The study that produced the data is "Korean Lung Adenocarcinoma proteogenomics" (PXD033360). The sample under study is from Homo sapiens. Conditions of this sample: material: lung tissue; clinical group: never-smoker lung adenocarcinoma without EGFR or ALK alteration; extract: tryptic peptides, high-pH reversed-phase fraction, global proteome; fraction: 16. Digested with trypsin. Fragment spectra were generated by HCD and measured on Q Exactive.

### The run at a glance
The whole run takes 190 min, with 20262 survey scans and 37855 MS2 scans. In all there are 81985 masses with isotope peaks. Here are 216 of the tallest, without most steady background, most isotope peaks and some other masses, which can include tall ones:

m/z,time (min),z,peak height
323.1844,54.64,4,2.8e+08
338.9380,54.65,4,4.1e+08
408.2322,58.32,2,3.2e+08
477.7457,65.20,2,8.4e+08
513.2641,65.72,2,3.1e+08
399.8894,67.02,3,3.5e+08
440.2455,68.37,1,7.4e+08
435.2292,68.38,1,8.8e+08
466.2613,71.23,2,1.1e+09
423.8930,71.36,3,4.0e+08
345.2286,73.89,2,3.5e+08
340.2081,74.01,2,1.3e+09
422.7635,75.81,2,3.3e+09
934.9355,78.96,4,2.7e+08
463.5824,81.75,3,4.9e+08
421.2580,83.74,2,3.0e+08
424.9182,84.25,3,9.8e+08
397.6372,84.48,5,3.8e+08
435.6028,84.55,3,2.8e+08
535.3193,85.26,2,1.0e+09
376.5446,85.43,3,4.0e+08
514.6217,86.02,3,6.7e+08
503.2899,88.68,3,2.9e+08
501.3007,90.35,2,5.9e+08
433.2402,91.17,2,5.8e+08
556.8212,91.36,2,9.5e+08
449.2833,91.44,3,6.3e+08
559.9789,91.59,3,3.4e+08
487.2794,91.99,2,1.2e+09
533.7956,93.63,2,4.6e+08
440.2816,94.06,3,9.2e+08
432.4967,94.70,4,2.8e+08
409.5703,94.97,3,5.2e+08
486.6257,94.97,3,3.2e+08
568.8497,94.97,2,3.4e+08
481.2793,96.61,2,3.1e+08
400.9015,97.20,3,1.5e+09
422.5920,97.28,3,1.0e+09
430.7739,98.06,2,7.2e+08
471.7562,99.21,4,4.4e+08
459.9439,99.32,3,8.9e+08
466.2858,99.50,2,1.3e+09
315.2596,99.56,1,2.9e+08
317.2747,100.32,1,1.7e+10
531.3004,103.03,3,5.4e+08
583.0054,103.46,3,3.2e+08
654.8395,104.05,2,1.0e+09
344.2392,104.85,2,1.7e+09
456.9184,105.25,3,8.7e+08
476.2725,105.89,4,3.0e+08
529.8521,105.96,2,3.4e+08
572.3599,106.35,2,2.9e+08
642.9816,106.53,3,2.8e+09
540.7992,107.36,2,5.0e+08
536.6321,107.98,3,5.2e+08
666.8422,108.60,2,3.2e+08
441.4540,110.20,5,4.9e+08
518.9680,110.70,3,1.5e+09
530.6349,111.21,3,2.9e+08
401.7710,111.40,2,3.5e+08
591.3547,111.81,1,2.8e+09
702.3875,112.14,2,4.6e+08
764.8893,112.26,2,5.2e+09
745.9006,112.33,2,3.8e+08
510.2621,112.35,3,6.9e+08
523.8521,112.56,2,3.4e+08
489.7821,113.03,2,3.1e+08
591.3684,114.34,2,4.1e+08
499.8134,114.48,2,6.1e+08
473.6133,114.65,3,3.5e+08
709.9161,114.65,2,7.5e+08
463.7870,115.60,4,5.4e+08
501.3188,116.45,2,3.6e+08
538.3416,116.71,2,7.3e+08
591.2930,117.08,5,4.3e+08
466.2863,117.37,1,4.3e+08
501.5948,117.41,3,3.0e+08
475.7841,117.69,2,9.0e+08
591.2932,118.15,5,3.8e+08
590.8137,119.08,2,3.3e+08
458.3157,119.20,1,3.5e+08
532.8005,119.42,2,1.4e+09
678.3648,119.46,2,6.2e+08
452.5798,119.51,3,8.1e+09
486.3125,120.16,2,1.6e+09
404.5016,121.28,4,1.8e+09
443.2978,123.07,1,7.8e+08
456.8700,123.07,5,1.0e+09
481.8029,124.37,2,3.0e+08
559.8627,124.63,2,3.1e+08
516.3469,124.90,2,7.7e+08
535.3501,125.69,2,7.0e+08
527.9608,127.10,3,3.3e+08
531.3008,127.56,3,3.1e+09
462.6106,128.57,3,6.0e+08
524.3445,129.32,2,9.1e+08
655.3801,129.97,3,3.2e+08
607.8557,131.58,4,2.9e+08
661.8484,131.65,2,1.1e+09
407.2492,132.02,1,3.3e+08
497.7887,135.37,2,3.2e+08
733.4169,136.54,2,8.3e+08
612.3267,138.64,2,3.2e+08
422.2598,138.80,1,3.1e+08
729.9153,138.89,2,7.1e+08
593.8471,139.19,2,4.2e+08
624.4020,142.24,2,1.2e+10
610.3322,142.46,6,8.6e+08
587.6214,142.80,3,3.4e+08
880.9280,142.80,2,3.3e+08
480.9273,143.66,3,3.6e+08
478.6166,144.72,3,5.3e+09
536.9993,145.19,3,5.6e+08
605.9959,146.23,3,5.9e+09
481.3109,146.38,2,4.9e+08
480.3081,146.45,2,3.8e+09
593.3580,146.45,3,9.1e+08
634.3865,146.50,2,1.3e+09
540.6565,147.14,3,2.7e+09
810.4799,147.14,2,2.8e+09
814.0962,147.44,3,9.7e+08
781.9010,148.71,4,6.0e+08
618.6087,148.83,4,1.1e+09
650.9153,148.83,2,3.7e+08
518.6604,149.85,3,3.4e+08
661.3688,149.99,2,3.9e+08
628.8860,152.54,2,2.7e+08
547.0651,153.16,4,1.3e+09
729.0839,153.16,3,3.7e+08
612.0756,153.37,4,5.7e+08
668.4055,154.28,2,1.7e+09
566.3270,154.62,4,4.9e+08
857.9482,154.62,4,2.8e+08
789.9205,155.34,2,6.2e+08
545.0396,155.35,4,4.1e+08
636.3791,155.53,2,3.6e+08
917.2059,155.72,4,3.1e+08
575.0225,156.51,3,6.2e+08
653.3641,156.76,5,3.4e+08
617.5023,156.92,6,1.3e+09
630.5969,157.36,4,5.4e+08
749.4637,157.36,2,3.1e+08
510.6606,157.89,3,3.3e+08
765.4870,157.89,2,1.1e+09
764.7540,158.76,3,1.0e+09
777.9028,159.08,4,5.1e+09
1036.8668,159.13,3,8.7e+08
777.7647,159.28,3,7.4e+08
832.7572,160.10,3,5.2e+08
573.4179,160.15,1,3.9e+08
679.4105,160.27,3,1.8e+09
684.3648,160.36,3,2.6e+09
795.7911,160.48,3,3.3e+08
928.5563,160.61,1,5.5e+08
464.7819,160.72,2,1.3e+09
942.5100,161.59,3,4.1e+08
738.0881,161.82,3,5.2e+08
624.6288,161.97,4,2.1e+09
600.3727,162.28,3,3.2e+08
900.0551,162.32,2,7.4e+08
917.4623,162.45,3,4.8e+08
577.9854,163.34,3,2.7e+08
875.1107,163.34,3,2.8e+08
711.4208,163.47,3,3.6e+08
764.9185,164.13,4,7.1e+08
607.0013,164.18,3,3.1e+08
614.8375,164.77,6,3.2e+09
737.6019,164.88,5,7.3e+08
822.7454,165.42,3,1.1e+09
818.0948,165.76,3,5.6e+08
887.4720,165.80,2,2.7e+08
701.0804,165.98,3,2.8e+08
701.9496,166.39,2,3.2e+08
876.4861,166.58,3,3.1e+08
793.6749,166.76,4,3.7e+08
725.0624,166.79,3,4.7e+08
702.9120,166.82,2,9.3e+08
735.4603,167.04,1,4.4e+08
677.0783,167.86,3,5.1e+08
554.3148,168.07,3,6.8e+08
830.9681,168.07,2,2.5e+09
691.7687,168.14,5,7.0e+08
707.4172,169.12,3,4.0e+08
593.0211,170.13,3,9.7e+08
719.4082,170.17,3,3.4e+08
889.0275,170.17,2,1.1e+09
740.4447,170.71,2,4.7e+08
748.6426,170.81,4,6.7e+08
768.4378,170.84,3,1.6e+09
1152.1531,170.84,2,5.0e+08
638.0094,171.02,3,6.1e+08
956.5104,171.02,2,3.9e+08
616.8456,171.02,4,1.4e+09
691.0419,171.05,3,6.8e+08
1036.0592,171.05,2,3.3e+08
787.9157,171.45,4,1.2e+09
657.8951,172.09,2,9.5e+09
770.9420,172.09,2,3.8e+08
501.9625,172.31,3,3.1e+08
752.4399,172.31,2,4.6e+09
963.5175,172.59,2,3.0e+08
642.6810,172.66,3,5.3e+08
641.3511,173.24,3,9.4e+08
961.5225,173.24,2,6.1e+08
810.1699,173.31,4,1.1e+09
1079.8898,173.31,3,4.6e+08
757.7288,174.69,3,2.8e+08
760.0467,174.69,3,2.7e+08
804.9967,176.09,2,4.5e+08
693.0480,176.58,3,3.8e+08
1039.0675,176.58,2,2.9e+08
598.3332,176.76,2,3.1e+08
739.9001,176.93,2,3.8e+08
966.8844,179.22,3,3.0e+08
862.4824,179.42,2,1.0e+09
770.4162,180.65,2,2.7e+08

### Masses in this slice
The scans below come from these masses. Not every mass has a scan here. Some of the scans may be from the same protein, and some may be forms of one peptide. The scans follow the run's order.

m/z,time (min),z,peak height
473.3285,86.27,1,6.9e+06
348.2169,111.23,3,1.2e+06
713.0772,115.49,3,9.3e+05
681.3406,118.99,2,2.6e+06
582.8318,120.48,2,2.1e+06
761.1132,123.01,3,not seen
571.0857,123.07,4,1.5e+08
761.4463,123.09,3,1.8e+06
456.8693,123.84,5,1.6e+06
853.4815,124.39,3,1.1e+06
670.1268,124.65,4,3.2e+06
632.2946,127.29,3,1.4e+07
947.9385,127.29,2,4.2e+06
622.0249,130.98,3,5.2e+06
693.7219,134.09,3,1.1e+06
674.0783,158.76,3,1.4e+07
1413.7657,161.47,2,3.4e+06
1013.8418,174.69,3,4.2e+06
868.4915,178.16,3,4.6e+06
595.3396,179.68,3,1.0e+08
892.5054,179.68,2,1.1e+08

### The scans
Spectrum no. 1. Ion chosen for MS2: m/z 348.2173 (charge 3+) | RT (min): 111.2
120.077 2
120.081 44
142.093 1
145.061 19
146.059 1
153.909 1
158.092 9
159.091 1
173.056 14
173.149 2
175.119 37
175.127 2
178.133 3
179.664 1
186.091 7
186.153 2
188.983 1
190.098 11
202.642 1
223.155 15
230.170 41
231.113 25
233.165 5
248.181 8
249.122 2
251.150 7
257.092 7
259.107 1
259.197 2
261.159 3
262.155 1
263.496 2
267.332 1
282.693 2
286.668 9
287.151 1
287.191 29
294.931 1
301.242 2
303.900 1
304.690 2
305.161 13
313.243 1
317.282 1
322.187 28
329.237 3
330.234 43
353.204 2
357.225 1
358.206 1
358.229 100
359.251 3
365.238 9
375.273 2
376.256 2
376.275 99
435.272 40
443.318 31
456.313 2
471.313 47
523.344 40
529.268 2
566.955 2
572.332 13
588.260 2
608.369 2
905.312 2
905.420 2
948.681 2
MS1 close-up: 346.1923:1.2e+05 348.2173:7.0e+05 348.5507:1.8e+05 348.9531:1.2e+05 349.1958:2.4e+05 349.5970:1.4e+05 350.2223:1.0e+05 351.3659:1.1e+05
Suggested sequence: (tmt)-GAIHIFR
Probability: 99%
Could also be: none close
Protein: Periostin (POSTN, Q15063)
Marked peaks:
358.229  b2
471.313  b3
120.081  imm(F)
330.234  a2
230.170  intact tag
435.272  y3
175.119  y1
443.318  a3
287.191  b1
322.187  y2
223.155  int(IH-28)
305.161  y2-17
572.332  y4
158.092  y1-17
286.668  y4^2
251.150  int(IH)
233.165  int(IF-28)
261.159  int(IF)
259.197  a1
608.369  b4
304.690  b4^2

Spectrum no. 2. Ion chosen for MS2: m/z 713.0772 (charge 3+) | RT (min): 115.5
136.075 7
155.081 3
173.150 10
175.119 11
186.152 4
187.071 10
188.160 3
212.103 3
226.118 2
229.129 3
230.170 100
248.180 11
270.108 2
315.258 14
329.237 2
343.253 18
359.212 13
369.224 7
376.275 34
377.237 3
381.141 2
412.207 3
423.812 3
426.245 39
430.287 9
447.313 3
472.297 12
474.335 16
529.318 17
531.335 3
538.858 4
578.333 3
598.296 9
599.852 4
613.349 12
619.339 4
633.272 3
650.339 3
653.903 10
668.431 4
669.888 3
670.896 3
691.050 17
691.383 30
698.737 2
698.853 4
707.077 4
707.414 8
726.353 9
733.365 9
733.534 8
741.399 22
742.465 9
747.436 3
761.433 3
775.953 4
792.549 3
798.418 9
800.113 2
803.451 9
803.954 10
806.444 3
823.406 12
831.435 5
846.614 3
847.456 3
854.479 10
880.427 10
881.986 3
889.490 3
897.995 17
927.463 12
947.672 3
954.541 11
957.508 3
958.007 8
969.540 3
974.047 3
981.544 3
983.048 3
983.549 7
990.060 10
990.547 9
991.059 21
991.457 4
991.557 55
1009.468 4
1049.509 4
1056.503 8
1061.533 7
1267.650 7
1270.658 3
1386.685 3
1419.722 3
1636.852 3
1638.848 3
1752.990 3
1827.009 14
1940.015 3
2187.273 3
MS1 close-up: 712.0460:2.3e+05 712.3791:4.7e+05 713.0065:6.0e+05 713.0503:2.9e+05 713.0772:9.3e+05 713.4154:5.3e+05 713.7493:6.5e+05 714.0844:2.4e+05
Suggested sequence: (tmt)-ISTGGGETEETLK(tmt)K(tmt)
Probability: 90%
Could also be: none close
Protein: Periostin (POSTN, Q15063)
Marked peaks:
230.170  intact tag
376.275  y1
343.253  b1
897.995  y13^2
474.335  y4^2
315.258  a1
803.954  y11^2
653.903  y7^2
854.479  y12^2
430.287  b2
803.451  a7
733.534  y2
707.414  parent-17^3
1061.533  b9
831.435  b7
707.077  parent-18^3
538.858  y5^2
889.490  y13-17^2
1386.685  b12-18
947.672  y4
531.335  b3
846.614  y3
423.812  y3^2

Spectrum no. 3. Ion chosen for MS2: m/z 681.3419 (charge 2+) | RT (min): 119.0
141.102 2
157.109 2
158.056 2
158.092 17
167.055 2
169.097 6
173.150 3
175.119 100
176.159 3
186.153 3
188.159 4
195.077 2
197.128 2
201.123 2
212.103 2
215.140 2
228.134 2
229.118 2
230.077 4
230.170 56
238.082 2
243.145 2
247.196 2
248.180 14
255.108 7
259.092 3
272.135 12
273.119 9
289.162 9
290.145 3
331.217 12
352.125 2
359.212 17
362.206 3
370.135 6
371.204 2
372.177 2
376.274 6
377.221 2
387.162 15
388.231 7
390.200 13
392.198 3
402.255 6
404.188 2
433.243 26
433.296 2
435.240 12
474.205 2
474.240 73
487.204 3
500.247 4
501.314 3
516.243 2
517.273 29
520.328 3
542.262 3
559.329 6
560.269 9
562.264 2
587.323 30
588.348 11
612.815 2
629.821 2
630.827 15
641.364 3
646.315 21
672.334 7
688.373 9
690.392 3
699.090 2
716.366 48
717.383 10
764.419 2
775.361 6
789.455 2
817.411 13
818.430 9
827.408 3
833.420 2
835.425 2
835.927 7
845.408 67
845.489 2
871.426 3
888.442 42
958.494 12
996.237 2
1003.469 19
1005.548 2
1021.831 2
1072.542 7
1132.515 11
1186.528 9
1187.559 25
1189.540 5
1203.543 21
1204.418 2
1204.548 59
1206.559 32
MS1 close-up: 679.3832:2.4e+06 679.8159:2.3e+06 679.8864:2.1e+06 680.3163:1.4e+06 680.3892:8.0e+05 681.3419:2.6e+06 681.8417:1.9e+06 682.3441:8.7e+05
Suggested sequence: (tmt)-EDLQ(deam)ELNDR
Probability: 99%
Could also be: none close
Protein: Prelamin-A/C (LMNA, P02545)
Marked peaks:
175.119  y1
474.240  b2
845.408  b5
230.170  intact tag
716.366  b4
888.442  y7
587.323  b3
517.273  y4
1187.559  b8
646.315  y5
1003.469  y8
359.212  b1
158.092  y1-17
387.162  y3-17
817.411  a5
331.217  a1
272.135  y2-18
958.494  b6
273.119  y2-17
688.373  a4
672.334  parent-18^2
1072.542  b7
775.361  y6
559.329  a3
230.077  int(ND)
500.247  y4-17
259.092  int(Q(deam)E)
487.204  int(DLQ(deam)E)
290.145  y2
404.188  y3
228.134  int(LN)
229.118  int(DL)
372.177  int(LQ(deam)E)
157.109  y1-18
201.123  int(DL-28)

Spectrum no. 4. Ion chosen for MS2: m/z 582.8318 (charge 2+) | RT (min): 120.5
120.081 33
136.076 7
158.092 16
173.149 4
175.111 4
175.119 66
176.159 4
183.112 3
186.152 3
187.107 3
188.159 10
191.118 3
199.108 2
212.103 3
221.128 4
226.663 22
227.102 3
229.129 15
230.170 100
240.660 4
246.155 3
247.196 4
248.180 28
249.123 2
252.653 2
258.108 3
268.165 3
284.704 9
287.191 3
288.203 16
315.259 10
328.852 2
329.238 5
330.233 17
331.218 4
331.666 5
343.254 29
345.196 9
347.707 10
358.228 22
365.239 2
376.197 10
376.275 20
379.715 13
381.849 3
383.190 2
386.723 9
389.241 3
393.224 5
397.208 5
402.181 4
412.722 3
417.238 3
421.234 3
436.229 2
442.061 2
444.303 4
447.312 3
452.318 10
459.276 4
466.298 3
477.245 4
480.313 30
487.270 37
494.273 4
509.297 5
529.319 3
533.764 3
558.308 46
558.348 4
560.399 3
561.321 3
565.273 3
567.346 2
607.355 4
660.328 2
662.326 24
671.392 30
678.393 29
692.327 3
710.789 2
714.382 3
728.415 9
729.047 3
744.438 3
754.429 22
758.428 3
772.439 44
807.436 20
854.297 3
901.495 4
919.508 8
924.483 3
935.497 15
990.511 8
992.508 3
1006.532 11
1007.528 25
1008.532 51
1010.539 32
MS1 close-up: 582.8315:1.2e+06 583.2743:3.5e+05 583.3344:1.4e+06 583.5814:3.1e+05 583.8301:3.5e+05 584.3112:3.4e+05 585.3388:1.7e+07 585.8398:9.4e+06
Suggested sequence: (tmt)-QEALTFAR
Probability: 99%
Could also be: none close
Protein: Inactive glycosyltransferase 25 family member 3 (CERCAM, Q5T4B2)
Marked peaks:
230.170  intact tag
175.119  y1
558.308  b3
772.439  b5
487.270  b2
120.081  imm(F)
671.392  b4
678.393  y6
358.228  b1
754.429  b5-18
807.436  y7
330.233  a1
158.092  y1-17
229.129  y2-17
376.197  y3-17
919.508  b6
393.224  y3
494.273  y4
607.355  y5
459.276  a2
901.495  b6-18
477.245  y4-17
246.155  y2

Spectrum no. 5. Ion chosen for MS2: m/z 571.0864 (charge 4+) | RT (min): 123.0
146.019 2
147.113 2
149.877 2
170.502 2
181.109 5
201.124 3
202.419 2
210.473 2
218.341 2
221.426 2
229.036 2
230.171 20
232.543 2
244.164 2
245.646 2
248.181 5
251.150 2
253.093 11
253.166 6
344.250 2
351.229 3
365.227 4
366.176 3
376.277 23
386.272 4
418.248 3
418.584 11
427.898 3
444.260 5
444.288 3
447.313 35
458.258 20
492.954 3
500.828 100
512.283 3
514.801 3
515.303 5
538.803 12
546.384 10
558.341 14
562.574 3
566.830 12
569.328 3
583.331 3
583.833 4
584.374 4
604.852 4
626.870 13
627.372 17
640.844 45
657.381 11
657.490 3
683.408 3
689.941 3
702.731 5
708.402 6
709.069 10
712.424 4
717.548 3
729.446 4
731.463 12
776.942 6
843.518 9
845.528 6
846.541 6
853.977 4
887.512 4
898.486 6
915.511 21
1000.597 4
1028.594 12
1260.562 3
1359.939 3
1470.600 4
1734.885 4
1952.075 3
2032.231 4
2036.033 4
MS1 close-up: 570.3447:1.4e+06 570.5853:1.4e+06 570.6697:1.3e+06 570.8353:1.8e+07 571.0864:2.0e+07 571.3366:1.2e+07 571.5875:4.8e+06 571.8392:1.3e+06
Suggested sequence: (tmt)-RTLEGELHDLRGQVAK(tmt) selected as M+1
Probability: 99%
Could also be: none close
Protein: Prelamin-A/C (LMNA, P02545)
Marked peaks:
500.828  y7^2
640.844  b9^2
447.313  y2
376.277  y1
915.511  b6
458.258  b6^2
230.171  intact tag
627.372  y9^2 13C
558.341  y8^2
626.870  y9^2
731.463  y5
1028.594  b7
253.093  int(HD)
418.584  y9^3 13C
546.384  y3
898.486  b6-17
515.303  b7^2 13C
365.227  b4^2
386.272  b1
583.833  b8^2 13C
887.512  a6
1000.597  a7
712.424  b4-17
729.446  b4
444.288  y6^2
418.248  y9^3
514.801  b7^2
366.176  int(LHD)
583.331  b8^2
683.408  y10^2
251.150  int(LH)
244.164  b2^2

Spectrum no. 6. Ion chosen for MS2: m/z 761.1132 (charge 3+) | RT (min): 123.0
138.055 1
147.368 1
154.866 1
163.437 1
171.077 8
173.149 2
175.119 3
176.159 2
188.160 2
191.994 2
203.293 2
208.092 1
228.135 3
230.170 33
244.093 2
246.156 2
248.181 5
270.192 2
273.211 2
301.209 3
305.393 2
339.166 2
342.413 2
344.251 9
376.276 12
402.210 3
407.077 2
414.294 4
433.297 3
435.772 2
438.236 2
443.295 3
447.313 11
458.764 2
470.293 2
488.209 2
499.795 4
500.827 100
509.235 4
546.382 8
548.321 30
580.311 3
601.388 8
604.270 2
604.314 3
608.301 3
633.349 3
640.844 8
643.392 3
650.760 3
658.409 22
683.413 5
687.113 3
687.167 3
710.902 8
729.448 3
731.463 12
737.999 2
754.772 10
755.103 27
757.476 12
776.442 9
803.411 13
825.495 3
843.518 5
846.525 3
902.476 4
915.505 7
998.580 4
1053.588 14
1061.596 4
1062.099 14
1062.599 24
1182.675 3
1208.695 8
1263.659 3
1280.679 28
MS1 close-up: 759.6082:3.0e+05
Suggested sequence: (tmt)-RTLEGELHDLRGQVAK(tmt) selected as M+1
Probability: 85%
Could also be: other (confidence 15%)
Protein: Prelamin-A/C (LMNA, P02545)
Marked peaks:
500.827  y7^2
230.170  intact tag
1280.679  b9
755.103  parent-17^3
376.276  y1
731.463  y5
447.313  y2
754.772  parent-18^3
776.442  y12^2
640.844  b9^2
546.382  y3
915.505  b6
683.413  y10^2
228.135  int(QV)
1263.659  b9-17
729.448  b4
470.293  b2-17
435.772  y6-17^2
270.192  int(LR)

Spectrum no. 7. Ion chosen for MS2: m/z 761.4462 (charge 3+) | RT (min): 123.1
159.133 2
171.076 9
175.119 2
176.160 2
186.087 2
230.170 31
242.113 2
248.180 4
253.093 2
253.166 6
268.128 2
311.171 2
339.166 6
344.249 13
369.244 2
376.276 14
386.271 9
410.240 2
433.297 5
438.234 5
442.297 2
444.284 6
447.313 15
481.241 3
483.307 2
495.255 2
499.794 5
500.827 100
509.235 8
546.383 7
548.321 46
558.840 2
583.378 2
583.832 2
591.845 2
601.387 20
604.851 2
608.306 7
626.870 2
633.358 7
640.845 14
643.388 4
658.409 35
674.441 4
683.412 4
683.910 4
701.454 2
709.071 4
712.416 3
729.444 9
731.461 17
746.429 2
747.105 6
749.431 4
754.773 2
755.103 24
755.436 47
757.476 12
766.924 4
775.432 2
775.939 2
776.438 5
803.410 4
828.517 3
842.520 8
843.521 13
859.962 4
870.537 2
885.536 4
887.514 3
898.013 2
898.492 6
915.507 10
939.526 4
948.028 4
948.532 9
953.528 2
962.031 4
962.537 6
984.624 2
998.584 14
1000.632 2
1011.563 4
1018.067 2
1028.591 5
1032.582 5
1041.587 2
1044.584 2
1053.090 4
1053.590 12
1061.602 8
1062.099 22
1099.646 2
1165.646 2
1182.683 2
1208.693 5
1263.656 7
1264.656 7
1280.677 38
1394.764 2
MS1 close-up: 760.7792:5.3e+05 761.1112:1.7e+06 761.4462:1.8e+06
Suggested sequence: (tmt)-RTLEGELHDLRGQVAK(tmt) selected as M+2
Probability: 99%
Could also be: none close
Protein: Prelamin-A/C (LMNA, P02545)
Marked peaks:
500.827  y7^2
755.436  parent-17^3 13C
1280.677  b9
230.170  intact tag
755.103  parent-17^3
731.461  y5
447.313  y2
376.276  y1
640.845  b9^2
915.507  b6
386.271  b1
729.444  b4
948.532  y15^2 13C
546.383  y3
1264.656  b9-17 13C
1263.656  b9-17
444.284  y6^2
898.492  b6-17
776.438  y12^2
1028.591  b7
683.910  y10^2 13C
766.924  b11-17^2
939.526  y15-17^2
683.412  y10^2
948.028  y15^2
674.441  y4
1011.563  b7-17
712.416  b4-17
887.514  a6
626.870  y9^2
870.537  y6-17
754.773  parent-18^3
775.939  b11^2 13C
775.432  b11^2
701.454  a4
583.378  b3-17
253.093  int(HD)
1165.646  b8
186.087  int(GQ)

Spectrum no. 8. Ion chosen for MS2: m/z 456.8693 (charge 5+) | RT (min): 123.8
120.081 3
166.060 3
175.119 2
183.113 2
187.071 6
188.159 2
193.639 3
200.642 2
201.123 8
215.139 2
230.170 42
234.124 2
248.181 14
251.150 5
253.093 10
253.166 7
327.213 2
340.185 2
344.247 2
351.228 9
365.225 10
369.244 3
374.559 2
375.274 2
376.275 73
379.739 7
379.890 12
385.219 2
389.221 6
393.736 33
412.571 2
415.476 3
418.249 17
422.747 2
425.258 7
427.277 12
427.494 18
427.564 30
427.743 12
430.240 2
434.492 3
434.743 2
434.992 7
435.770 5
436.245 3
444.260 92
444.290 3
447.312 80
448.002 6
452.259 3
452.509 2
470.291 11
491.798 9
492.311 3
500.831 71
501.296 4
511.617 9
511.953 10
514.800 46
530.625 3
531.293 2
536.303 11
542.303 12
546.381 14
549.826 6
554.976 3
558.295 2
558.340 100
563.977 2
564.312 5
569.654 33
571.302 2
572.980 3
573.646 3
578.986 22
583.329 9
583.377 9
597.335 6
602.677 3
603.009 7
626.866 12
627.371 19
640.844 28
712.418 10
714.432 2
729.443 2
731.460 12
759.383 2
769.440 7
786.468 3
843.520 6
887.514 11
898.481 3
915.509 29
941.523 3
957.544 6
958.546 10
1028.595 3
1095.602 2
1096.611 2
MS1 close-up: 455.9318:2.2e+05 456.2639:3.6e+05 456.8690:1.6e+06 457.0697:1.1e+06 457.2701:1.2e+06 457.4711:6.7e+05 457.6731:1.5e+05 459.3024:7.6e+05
Suggested sequence: (tmt)-RTLEGELHDLRGQVAK(tmt)
Probability: 99%
Could also be: none close
Protein: Prelamin-A/C (LMNA, P02545)
Marked peaks:
558.340  y8^2
447.312  y2
376.275  y1
500.831  y7^2
514.800  b7^2
230.170  intact tag
393.736  b5^2
427.564  b9^3
915.509  b6
640.844  b9^2
578.986  b13^3
418.249  y9^3
546.381  y3
731.460  y5
626.866  y9^2
470.291  b2-17
536.303  b12^3
887.514  a6
365.225  b4^2
253.093  int(HD)
712.418  b4-17
583.377  b3-17
583.329  b8^2
769.440  b5-17
389.221  b8^3
549.826  y8-17^2
187.071  int(EG)
435.770  y6-17^2
251.150  int(LH)
1028.595  b7
492.311  y7-17^2
898.481  b6-17
786.468  b5
193.639  b1^2
714.432  y5-17
385.219  int(DLR)
729.443  b4
215.139  int(TL)
327.213  int(LRG)

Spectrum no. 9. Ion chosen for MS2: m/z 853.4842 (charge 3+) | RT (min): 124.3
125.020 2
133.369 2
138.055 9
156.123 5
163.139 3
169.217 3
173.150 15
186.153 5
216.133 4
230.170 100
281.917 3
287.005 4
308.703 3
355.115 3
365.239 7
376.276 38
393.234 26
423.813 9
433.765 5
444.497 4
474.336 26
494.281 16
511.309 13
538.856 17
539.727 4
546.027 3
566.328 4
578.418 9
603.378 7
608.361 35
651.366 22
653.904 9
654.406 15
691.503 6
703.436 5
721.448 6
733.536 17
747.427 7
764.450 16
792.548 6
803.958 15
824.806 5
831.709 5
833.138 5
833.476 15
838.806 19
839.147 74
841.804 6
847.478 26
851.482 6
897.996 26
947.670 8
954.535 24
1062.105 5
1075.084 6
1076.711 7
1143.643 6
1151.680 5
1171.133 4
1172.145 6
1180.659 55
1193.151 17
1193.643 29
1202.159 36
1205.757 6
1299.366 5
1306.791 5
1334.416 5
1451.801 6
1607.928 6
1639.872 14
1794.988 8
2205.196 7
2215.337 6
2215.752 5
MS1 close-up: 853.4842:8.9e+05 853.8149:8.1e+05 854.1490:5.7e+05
Relative to scan 2, the neutral mass is about 421.22 Da heavier. Shared peaks include scan 2's y2, y3^2, y4, y4^2, y5^2, y7^2, y11^2 and y13^2.
Suggested sequence: (tmt)-YTR(cit)ISTGGGETEETLK(tmt)K(tmt)
Probability: 90%
Could also be: none close
Protein: Periostin (POSTN, Q15063)
Marked peaks:
230.170  intact tag
376.276  y1
474.336  y4^2
897.996  y13^2
393.234  b1
847.478  parent-18^3
954.535  y14^2
651.366  b3
538.856  y5^2
733.536  y2
764.450  b4
494.281  b2
833.476  b5-18
803.958  y11^2
423.813  y3^2
653.904  y7^2
947.670  y4
1794.988  y13
1076.711  y5
365.239  a1
747.427  b4-17
603.378  y6^2
1075.084  y16-17^2
851.482  b5
1205.757  y6
1306.791  y7

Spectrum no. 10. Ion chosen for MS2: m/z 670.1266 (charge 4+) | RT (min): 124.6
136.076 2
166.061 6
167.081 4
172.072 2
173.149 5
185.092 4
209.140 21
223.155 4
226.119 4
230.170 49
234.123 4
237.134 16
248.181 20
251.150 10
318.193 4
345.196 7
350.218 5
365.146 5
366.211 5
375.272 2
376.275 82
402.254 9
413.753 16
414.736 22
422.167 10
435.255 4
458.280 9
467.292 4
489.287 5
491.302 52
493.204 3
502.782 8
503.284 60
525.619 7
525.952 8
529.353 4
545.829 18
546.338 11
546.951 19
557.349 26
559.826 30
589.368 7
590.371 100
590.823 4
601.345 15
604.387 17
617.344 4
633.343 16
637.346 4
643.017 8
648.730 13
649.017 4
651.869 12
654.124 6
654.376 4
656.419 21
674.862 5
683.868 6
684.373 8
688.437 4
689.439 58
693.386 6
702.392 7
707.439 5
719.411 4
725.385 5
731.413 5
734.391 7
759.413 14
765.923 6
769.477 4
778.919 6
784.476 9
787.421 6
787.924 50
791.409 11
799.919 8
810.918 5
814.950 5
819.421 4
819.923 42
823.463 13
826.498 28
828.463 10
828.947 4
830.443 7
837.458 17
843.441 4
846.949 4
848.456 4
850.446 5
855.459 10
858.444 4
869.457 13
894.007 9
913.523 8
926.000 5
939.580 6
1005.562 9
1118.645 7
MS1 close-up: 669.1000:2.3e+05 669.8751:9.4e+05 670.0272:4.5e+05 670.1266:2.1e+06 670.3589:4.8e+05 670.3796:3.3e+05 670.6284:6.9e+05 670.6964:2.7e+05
Suggested sequence: (tmt)-SK(tmt)ESDIM(ox)TTNGVIHVVDK(tmt) selected as M+1
Probability: 99%
Could also be: none close
Protein: Periostin (POSTN, Q15063)
Marked peaks:
590.371  y3
376.275  y1
503.284  b5^2
689.439  y4
491.302  y2
230.170  intact tag
819.923  b11^2
559.826  b6^2
826.498  y5
209.140  int(HV-28)
237.134  int(HV)
413.753  y5^2
633.343  b7^2
869.457  b12^2
791.409  b10^2
251.150  int(IH)
402.254  b3^2
1005.562  b5
684.373  b8^2 13C
1118.645  b6
734.391  b9^2
939.580  y6
683.868  b8^2
926.000  b13^2
725.385  b9-18^2
674.862  b8-18^2
350.218  int(VIH)
810.918  b11-18^2
223.155  int(IH-28)
590.823  y17^4
172.072  int(NG)

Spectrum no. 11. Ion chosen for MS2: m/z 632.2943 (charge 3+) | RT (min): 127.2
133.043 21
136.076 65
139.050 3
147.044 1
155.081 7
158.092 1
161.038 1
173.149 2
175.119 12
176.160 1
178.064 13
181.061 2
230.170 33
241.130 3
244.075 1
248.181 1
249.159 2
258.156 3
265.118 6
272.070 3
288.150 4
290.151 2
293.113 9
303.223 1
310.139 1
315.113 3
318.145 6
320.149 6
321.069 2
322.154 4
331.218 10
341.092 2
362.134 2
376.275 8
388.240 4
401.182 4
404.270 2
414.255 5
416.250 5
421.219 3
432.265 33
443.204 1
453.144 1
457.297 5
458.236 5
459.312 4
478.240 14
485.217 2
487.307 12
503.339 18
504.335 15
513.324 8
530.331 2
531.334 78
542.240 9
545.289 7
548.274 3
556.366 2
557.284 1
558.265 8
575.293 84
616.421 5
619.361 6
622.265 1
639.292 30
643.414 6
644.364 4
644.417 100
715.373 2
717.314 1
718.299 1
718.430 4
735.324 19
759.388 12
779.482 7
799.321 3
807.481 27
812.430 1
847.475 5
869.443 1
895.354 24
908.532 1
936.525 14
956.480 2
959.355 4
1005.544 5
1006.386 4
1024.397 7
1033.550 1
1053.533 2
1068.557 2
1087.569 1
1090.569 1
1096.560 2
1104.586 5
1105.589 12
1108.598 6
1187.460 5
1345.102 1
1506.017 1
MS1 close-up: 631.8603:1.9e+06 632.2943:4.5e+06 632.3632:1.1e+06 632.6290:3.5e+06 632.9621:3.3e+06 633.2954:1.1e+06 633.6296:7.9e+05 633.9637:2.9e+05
Suggested sequence: (tmt)-TTVLYEC(cam)C(cam)PGYM(ox)R
Probability: 99%
Could also be: none close
Protein: Periostin (POSTN, Q15063)
Marked peaks:
644.417  b4
575.293  y5-64
531.334  b3
136.076  imm(Y)
230.170  intact tag
432.265  b2
639.292  y5
807.481  b5
895.354  y7-64
133.043  imm(C(cam))
735.324  y6-64
503.339  a3
478.240  y4-64
936.525  b6
175.119  y1
331.218  b1
542.240  y4
293.113  int(YE)
513.324  b3-18
155.081  int(PG)
779.482  a5
1024.397  y8-64
318.145  int(PGY)
265.118  int(YE-28)
320.149  y5^2
616.421  a4
414.255  b2-18
1187.460  y9-64
959.355  y7
288.150  y5-64^2
322.154  y2
315.113  int(C(cam)PG)
421.219  y3-64
258.156  y2-64
799.321  y6
485.217  y3
1068.557  a7
1096.560  b7
404.270  a2
321.069  int(C(cam)C(cam))
453.144  int(YEC(cam))
303.223  a1
622.265  y5-17
908.532  a6
158.092  y1-17

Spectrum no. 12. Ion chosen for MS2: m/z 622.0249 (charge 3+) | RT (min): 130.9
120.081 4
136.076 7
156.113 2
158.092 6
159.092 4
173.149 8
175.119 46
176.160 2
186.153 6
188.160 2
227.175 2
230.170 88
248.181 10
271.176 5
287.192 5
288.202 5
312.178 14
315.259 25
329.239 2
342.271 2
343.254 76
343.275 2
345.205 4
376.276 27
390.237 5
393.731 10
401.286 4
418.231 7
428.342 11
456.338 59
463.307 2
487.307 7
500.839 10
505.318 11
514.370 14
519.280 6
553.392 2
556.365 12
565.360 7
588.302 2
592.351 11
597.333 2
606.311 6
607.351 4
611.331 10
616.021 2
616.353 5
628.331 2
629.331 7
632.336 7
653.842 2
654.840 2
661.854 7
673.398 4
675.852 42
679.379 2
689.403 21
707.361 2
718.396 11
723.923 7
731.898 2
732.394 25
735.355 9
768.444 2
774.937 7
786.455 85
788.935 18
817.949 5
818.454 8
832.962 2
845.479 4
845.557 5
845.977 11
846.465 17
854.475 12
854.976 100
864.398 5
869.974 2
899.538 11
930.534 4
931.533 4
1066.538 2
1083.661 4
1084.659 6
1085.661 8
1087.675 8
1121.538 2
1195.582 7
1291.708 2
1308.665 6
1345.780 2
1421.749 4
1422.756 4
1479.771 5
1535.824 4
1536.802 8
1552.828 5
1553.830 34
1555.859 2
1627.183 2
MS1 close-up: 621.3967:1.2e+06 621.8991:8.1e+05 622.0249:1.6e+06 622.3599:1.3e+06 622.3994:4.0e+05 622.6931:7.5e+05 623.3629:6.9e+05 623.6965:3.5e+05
Suggested sequence: (tmt)-GMTSEEK(tmt)EILIR
Probability: 99%
Could also be: none close
Protein: Periostin (POSTN, Q15063)
Marked peaks:
230.170  intact tag
175.119  y1
675.852  b8^2
732.394  b9^2
788.935  b10^2
514.370  y4
611.331  b7^2
500.839  y6^2
735.355  b5
565.360  y7^2
418.231  b2
723.923  y10^2
606.311  b4
158.092  y1-17
519.280  b3
390.237  a2
288.202  y2
616.353  parent-17^3
864.398  b6
287.192  b1
271.176  y2-17
673.398  y9^2
845.479  b11^2
401.286  y3
616.021  parent-18^3
1345.780  y9
707.361  a5
588.302  b4-18

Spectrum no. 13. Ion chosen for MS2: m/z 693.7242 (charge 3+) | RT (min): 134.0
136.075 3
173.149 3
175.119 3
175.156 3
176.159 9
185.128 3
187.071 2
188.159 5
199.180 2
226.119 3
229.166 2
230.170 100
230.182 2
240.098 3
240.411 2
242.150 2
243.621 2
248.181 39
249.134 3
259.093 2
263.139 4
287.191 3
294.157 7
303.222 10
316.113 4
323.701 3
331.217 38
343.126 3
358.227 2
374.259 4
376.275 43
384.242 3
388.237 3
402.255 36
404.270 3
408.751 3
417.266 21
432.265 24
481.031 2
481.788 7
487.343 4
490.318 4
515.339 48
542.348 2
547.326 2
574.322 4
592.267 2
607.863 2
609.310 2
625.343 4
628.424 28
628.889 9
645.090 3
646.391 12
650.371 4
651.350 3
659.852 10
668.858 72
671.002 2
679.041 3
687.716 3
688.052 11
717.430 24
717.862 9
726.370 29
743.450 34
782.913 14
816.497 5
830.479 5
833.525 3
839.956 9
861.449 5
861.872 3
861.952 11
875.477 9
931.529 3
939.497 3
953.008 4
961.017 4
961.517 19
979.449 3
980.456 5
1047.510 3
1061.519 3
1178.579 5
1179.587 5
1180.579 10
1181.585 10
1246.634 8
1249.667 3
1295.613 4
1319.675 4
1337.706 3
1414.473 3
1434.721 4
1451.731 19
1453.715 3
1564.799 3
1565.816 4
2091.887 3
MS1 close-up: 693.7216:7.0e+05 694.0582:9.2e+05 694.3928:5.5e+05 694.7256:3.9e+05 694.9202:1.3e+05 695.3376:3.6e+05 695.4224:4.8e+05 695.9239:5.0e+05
Suggested sequence: (tmt)-TALIN(deam)STGEEVAMRK(tmt)
Probability: 99%
Could also be: none close
Protein: Prelamin-A/C (LMNA, P02545)
Marked peaks:
230.170  intact tag
668.858  y10^2
515.339  b3
376.275  y1
331.217  b1
402.255  b2
743.450  b5
726.370  y11^2
628.424  b4
717.430  y4-17
417.266  y5^2
1451.731  y11
782.913  y12^2
646.391  y3-17
688.052  parent-17^3
303.222  a1
659.852  y10-18^2
717.862  y11-17^2
1246.634  b10
481.788  y6^2
830.479  b6
816.497  y5-17
316.113  int(GEE)
487.343  a3
625.343  y9^2
374.259  a2
1434.721  y11-17
1319.675  y10-17
1249.667  y9
687.716  parent-18^3
408.751  y5-17^2
931.529  b7
185.128  int(AL)
323.701  y3-17^2
833.525  y5
384.242  b2-18
187.071  int(GE)
259.093  int(EE)

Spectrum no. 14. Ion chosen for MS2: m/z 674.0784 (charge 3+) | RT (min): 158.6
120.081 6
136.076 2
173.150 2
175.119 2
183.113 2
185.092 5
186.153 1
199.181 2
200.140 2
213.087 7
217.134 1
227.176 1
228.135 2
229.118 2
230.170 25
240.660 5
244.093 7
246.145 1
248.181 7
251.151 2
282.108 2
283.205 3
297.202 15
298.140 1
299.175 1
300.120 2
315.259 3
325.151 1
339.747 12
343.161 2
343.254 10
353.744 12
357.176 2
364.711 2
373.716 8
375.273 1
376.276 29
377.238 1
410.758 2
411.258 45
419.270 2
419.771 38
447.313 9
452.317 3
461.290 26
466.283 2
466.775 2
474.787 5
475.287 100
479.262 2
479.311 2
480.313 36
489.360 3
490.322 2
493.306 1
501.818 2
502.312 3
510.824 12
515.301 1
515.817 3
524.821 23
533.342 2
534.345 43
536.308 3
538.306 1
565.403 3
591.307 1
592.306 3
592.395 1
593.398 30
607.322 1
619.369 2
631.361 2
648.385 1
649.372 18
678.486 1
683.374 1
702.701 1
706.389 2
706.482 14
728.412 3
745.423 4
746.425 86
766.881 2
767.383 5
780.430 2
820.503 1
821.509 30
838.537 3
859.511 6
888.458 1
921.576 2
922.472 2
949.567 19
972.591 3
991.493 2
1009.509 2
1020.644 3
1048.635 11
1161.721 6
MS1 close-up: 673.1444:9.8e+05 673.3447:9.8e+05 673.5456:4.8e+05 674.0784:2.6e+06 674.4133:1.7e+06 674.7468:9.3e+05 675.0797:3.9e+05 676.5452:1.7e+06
Suggested sequence: (tmt)-IHLIDQVLIPDSAK(tmt)
Probability: 99%
Could also be: none close
Protein: Periostin (POSTN, Q15063)
Marked peaks:
475.287  b6^2
746.425  y5
411.258  b5^2
534.345  y3
480.313  b2
821.509  b5
593.398  b3
376.276  y1
230.170  intact tag
524.821  b7^2
949.567  b6
649.372  y4
297.202  b3^2
706.482  b4
353.744  b4^2
1048.635  b7
343.254  b1
447.313  y2
373.716  y5^2
213.087  int(PD)
244.093  int(DQ)
859.511  y6
1161.721  b8
240.660  b2^2
185.092  int(PD-28)
515.817  b7-18^2
315.259  a1
972.591  y7
728.412  y5-18
565.403  a3
452.317  a2
1020.644  a7
357.176  int(IDQ)
364.711  y5-18^2
466.775  b6-17^2
300.120  int(PDS)
199.181  int(LI-28)
466.283  b6-18^2
921.576  a6
251.151  int(HL)
631.361  y4-18
200.140  int(QV-28)
229.118  int(ID)
228.135  int(QV)
479.262  int(HLID)
282.108  int(PDS-18)
343.161  int(DQV)
678.486  a4
227.176  int(LI)

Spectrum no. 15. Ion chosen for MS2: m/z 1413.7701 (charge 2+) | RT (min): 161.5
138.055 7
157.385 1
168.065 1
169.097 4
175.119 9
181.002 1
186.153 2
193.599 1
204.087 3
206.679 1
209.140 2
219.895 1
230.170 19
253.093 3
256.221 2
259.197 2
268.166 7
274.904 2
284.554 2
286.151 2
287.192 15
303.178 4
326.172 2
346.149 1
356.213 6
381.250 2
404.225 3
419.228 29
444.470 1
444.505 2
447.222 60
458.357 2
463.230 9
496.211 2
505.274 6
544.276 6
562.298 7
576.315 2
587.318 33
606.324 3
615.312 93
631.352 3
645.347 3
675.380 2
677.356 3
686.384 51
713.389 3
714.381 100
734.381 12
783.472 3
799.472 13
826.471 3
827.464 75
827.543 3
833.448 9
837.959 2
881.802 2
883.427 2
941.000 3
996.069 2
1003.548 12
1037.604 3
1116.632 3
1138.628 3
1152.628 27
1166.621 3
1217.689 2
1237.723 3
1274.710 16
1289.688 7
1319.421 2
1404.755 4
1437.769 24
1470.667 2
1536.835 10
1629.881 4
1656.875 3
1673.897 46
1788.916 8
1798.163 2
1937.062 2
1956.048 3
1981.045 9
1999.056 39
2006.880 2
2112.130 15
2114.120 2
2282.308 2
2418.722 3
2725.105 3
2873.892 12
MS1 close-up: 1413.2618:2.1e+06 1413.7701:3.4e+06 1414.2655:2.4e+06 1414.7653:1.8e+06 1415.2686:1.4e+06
Suggested sequence: (tmt)-GC(cam)PAVLPIDHVYGTLGIVGATTTQR selected as M+1
Probability: 99%
Could also be: none close
Protein: Periostin (POSTN, Q15063)
Marked peaks:
714.381  b5
615.312  b4
827.464  b6
447.222  b2
686.384  a5
1673.897  y16
1999.056  y19
587.318  a4
419.228  a2
1152.628  b9
1437.769  y14
230.170  intact tag
1274.710  y13
287.192  b1
2112.130  y20
799.472  a6
734.381  y7
1003.548  y10
1536.835  y15
833.448  y8
175.119  y1
1981.045  y19-18
463.230  int(PIDH)
1788.916  y17
562.298  int(PIDHV)
268.166  int(PAV)
1289.688  b10
505.274  y4
544.276  b3
303.178  y2
1404.755  parent-17^2
169.097  int(PA)
404.225  y3
606.324  y5
1656.875  y16-17
1116.632  y11
253.093  int(DH)
677.356  y6
1037.604  b8
381.250  int(PAVL)
326.172  int(PID)
1217.689  y12
286.151  y2-17
259.197  a1

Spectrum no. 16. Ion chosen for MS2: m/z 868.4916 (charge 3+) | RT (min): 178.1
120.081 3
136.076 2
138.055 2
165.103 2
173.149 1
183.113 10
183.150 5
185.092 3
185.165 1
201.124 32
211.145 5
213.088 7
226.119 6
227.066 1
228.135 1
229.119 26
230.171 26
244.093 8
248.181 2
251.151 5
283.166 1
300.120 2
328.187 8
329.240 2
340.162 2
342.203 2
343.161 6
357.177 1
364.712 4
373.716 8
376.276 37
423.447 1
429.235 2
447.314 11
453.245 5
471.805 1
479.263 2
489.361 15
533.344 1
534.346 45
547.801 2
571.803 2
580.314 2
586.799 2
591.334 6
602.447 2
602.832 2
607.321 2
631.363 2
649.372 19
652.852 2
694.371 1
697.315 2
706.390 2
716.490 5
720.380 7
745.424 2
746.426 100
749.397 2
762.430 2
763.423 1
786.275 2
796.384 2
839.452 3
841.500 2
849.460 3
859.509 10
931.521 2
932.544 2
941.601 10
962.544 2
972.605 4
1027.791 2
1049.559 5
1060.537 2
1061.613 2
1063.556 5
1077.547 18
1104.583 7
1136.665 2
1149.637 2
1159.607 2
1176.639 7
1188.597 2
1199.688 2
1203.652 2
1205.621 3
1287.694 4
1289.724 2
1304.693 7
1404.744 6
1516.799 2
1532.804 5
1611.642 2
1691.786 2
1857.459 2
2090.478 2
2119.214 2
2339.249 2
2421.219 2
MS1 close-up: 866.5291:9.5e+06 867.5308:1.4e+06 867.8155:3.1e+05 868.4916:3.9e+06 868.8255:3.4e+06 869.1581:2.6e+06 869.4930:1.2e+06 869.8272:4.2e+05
Relative to scan 14, this peptide measures about 583.24 Da heavier. Shared peaks include that scan's y1, y2, y3, y4, y5, y5^2 and y6. Moved by the same mass: that scan's b2 to 1063.556 (b10 here), b3 to 1176.639 (b11 here), b4 to 1289.724 (b12 here), b5 to 1404.744 (b13 here), b6 to 1532.804 (b14 here).
Suggested sequence: DIVTNNGVIHLIDQVLIPDSAK(tmt)
Probability: 99%
Could also be: none close
Protein: Periostin (POSTN, Q15063)
Marked peaks:
746.426  y5
534.346  y3
376.276  y1
201.124  a2
229.119  b2
230.171  intact tag
649.372  y4
447.314  y2
859.509  y6
328.187  b3
244.093  int(DQ)
373.716  y5^2
213.088  int(PD)
1176.639  b11
343.161  int(DQV)
1404.744  b13
183.150  int(IP-28)
1063.556  b10
251.151  int(IH)
211.145  int(IP)
1532.804  b14
364.712  y5-18^2
185.092  int(PD-28)
1289.724  b12
1159.607  b11-17
429.235  b4
697.315  b7-17
300.120  int(PDS)
479.263  int(HLID)
342.203  int(LID)
796.384  b8-17
580.314  b11-17^2
631.363  y4-18
841.500  y6-18
694.371  b13-17^2
228.135  int(QV)
357.177  int(IDQ)

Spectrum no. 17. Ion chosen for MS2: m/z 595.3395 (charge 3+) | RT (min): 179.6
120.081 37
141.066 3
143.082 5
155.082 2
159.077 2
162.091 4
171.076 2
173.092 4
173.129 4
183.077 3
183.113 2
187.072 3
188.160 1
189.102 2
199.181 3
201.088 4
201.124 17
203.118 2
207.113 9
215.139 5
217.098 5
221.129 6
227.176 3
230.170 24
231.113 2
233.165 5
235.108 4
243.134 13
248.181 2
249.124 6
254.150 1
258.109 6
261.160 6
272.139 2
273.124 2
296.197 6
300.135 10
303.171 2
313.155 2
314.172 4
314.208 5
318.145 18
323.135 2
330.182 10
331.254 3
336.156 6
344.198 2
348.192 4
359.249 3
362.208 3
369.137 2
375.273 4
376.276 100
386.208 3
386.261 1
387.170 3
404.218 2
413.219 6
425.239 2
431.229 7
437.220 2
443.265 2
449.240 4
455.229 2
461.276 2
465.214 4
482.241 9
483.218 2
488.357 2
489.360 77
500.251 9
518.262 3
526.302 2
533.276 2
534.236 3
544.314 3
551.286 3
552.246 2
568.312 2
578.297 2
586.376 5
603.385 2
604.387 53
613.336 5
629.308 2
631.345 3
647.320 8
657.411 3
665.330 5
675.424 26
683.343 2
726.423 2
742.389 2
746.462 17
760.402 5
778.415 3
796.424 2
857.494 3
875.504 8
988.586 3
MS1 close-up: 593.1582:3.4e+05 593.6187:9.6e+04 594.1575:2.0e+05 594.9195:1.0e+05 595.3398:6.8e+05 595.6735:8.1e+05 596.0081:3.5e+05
Suggested sequence: FSTFLSLLEAADLK(tmt)
Probability: 99%
Could also be: none close
Protein: Periostin (POSTN, Q15063)
Marked peaks:
376.276  y1
489.360  y2
604.387  y3
120.081  imm(F)
675.424  y4
230.170  intact tag
318.145  b3-18
746.462  y5
201.124  int(LS)
243.134  int(LE)
330.182  int(FLS-18)
207.113  a2
875.504  y6
221.129  int(TF-28)
261.160  int(FL)
336.156  b3
296.197  int(LSL-18)
249.124  int(TF)
258.109  int(AAD)
233.165  int(FL-28)
665.330  b6-18
217.098  b2-18
314.208  int(LSL)
215.139  int(LE-28)
143.082  int(AA)
586.376  y3-18
465.214  b4-18
235.108  b2
173.129  int(LS-28)
314.172  int(LEA)
173.092  int(EA-28)
201.088  int(EA)
348.192  int(FLS)
449.240  int(STFL)
857.494  y6-18
199.181  int(LL-28)
778.415  b7-18
227.176  int(LL)
187.072  int(AD)
359.249  y1-17
183.077  int(EA-18)
362.208  int(TFL)
657.411  y4-18
988.586  y7
344.198  int(TFL-18)
159.077  int(AD-28)
796.424  b7
683.343  b6
183.113  int(LS-18)
578.297  b5-18
231.113  int(TF-18)
461.276  int(FLSL)

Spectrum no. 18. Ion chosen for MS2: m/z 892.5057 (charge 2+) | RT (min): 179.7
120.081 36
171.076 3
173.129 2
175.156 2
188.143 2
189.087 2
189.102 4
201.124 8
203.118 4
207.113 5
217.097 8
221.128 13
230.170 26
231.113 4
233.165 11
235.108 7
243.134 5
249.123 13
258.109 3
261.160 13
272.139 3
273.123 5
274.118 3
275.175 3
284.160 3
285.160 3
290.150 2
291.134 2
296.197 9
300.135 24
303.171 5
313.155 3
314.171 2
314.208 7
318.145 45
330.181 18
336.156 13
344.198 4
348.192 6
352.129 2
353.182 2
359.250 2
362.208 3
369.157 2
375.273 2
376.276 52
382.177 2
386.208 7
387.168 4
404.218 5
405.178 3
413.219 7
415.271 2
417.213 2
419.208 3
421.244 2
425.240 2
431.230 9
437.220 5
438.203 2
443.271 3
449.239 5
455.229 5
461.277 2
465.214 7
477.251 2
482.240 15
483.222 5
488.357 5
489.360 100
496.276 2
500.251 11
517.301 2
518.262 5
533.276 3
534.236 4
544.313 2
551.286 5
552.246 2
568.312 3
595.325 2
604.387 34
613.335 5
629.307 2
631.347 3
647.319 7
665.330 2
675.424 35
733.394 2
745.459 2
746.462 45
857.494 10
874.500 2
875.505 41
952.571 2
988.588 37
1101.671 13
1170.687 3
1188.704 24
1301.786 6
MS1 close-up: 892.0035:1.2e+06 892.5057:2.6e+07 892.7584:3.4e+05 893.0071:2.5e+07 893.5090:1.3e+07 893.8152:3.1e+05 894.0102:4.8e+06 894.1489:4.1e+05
The same neutral mass as scan 17, at another charge and at about the same time. Shared peaks include that scan's b3, y1, y2, y3, y4, y5, y6 and y7.
Suggested sequence: FSTFLSLLEAADLK(tmt)
Probability: 99%
Could also be: none close
Protein: Periostin (POSTN, Q15063)
Marked peaks:
489.360  y2
376.276  y1
746.462  y5
318.145  b3-18
875.505  y6
988.588  y7
120.081  imm(F)
675.424  y4
604.387  y3
230.170  intact tag
1188.704  y9
330.181  int(FLS-18)
261.160  int(FL)
1101.671  y8
249.123  int(TF)
336.156  b3
221.128  int(TF-28)
233.165  int(FL-28)
857.494  y6-18
296.197  int(LSL-18)
201.124  int(LS)
217.097  b2-18
235.108  b2
465.214  b4-18
314.208  int(LSL)
1301.786  y10
348.192  int(FLS)
455.229  a4
243.134  int(LE)
207.113  a2
449.239  int(STFL)
483.222  b4
344.198  int(TFL-18)
231.113  int(TF-18)
362.208  int(TFL)
171.076  int(ST-18)
1170.687  y9-18
258.109  int(AAD)
314.171  int(LEA)
173.129  int(LS-28)
665.330  b6-18
461.277  int(FLSL)
189.087  int(ST)
359.250  y1-17

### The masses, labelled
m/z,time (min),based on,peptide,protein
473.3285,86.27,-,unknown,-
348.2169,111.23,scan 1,(tmt)-GAIHIFR,POSTN
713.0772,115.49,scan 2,(tmt)-ISTGGGETEETLK(tmt)K(tmt),POSTN
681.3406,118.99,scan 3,(tmt)-EDLQ(deam)ELNDR,LMNA
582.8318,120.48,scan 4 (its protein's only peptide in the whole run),(tmt)-QEALTFAR,CERCAM (rests on one peptide)
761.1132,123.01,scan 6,(tmt)-RTLEGELHDLRGQVAK(tmt) selected as M+1,LMNA
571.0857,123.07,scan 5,(tmt)-RTLEGELHDLRGQVAK(tmt) selected as M+1,LMNA
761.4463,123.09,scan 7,(tmt)-RTLEGELHDLRGQVAK(tmt) selected as M+2,LMNA
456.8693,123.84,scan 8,(tmt)-RTLEGELHDLRGQVAK(tmt),LMNA
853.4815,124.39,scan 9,(tmt)-YTR(cit)ISTGGGETEETLK(tmt)K(tmt),POSTN
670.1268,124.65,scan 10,(tmt)-SK(tmt)ESDIM(ox)TTNGVIHVVDK(tmt) selected as M+1,POSTN
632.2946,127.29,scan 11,(tmt)-TTVLYEC(cam)C(cam)PGYM(ox)R,POSTN
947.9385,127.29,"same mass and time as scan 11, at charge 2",(tmt)-TTVLYEC(cam)C(cam)PGYM(ox)R,POSTN
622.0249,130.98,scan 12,(tmt)-GMTSEEK(tmt)EILIR,POSTN
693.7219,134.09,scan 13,(tmt)-TALIN(deam)STGEEVAMRK(tmt),LMNA
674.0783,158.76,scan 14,(tmt)-IHLIDQVLIPDSAK(tmt),POSTN
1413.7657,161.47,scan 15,(tmt)-GC(cam)PAVLPIDHVYGTLGIVGATTTQR selected as M+1,POSTN
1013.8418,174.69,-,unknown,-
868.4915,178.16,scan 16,DIVTNNGVIHLIDQVLIPDSAK(tmt),POSTN
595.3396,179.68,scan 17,FSTFLSLLEAADLK(tmt),POSTN
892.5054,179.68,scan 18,FSTFLSLLEAADLK(tmt),POSTN

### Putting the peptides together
- Scans 1, 2, 9, 10, 11, 12, 14, 15, 16, 17 and 18: 10 peptides of Periostin (POSTN, Q15063). These scans cover residues 73-85, 91-115, 350-371, 483-489, 509-522, 543-554, 609-626 and 762-778 of its 836 residues.
- Scans 3, 5, 6, 7, 8 and 13: 3 peptides of Prelamin-A/C (LMNA, P02545). These scans cover residues 33-41, 156-171 and 528-542 of its 664 residues.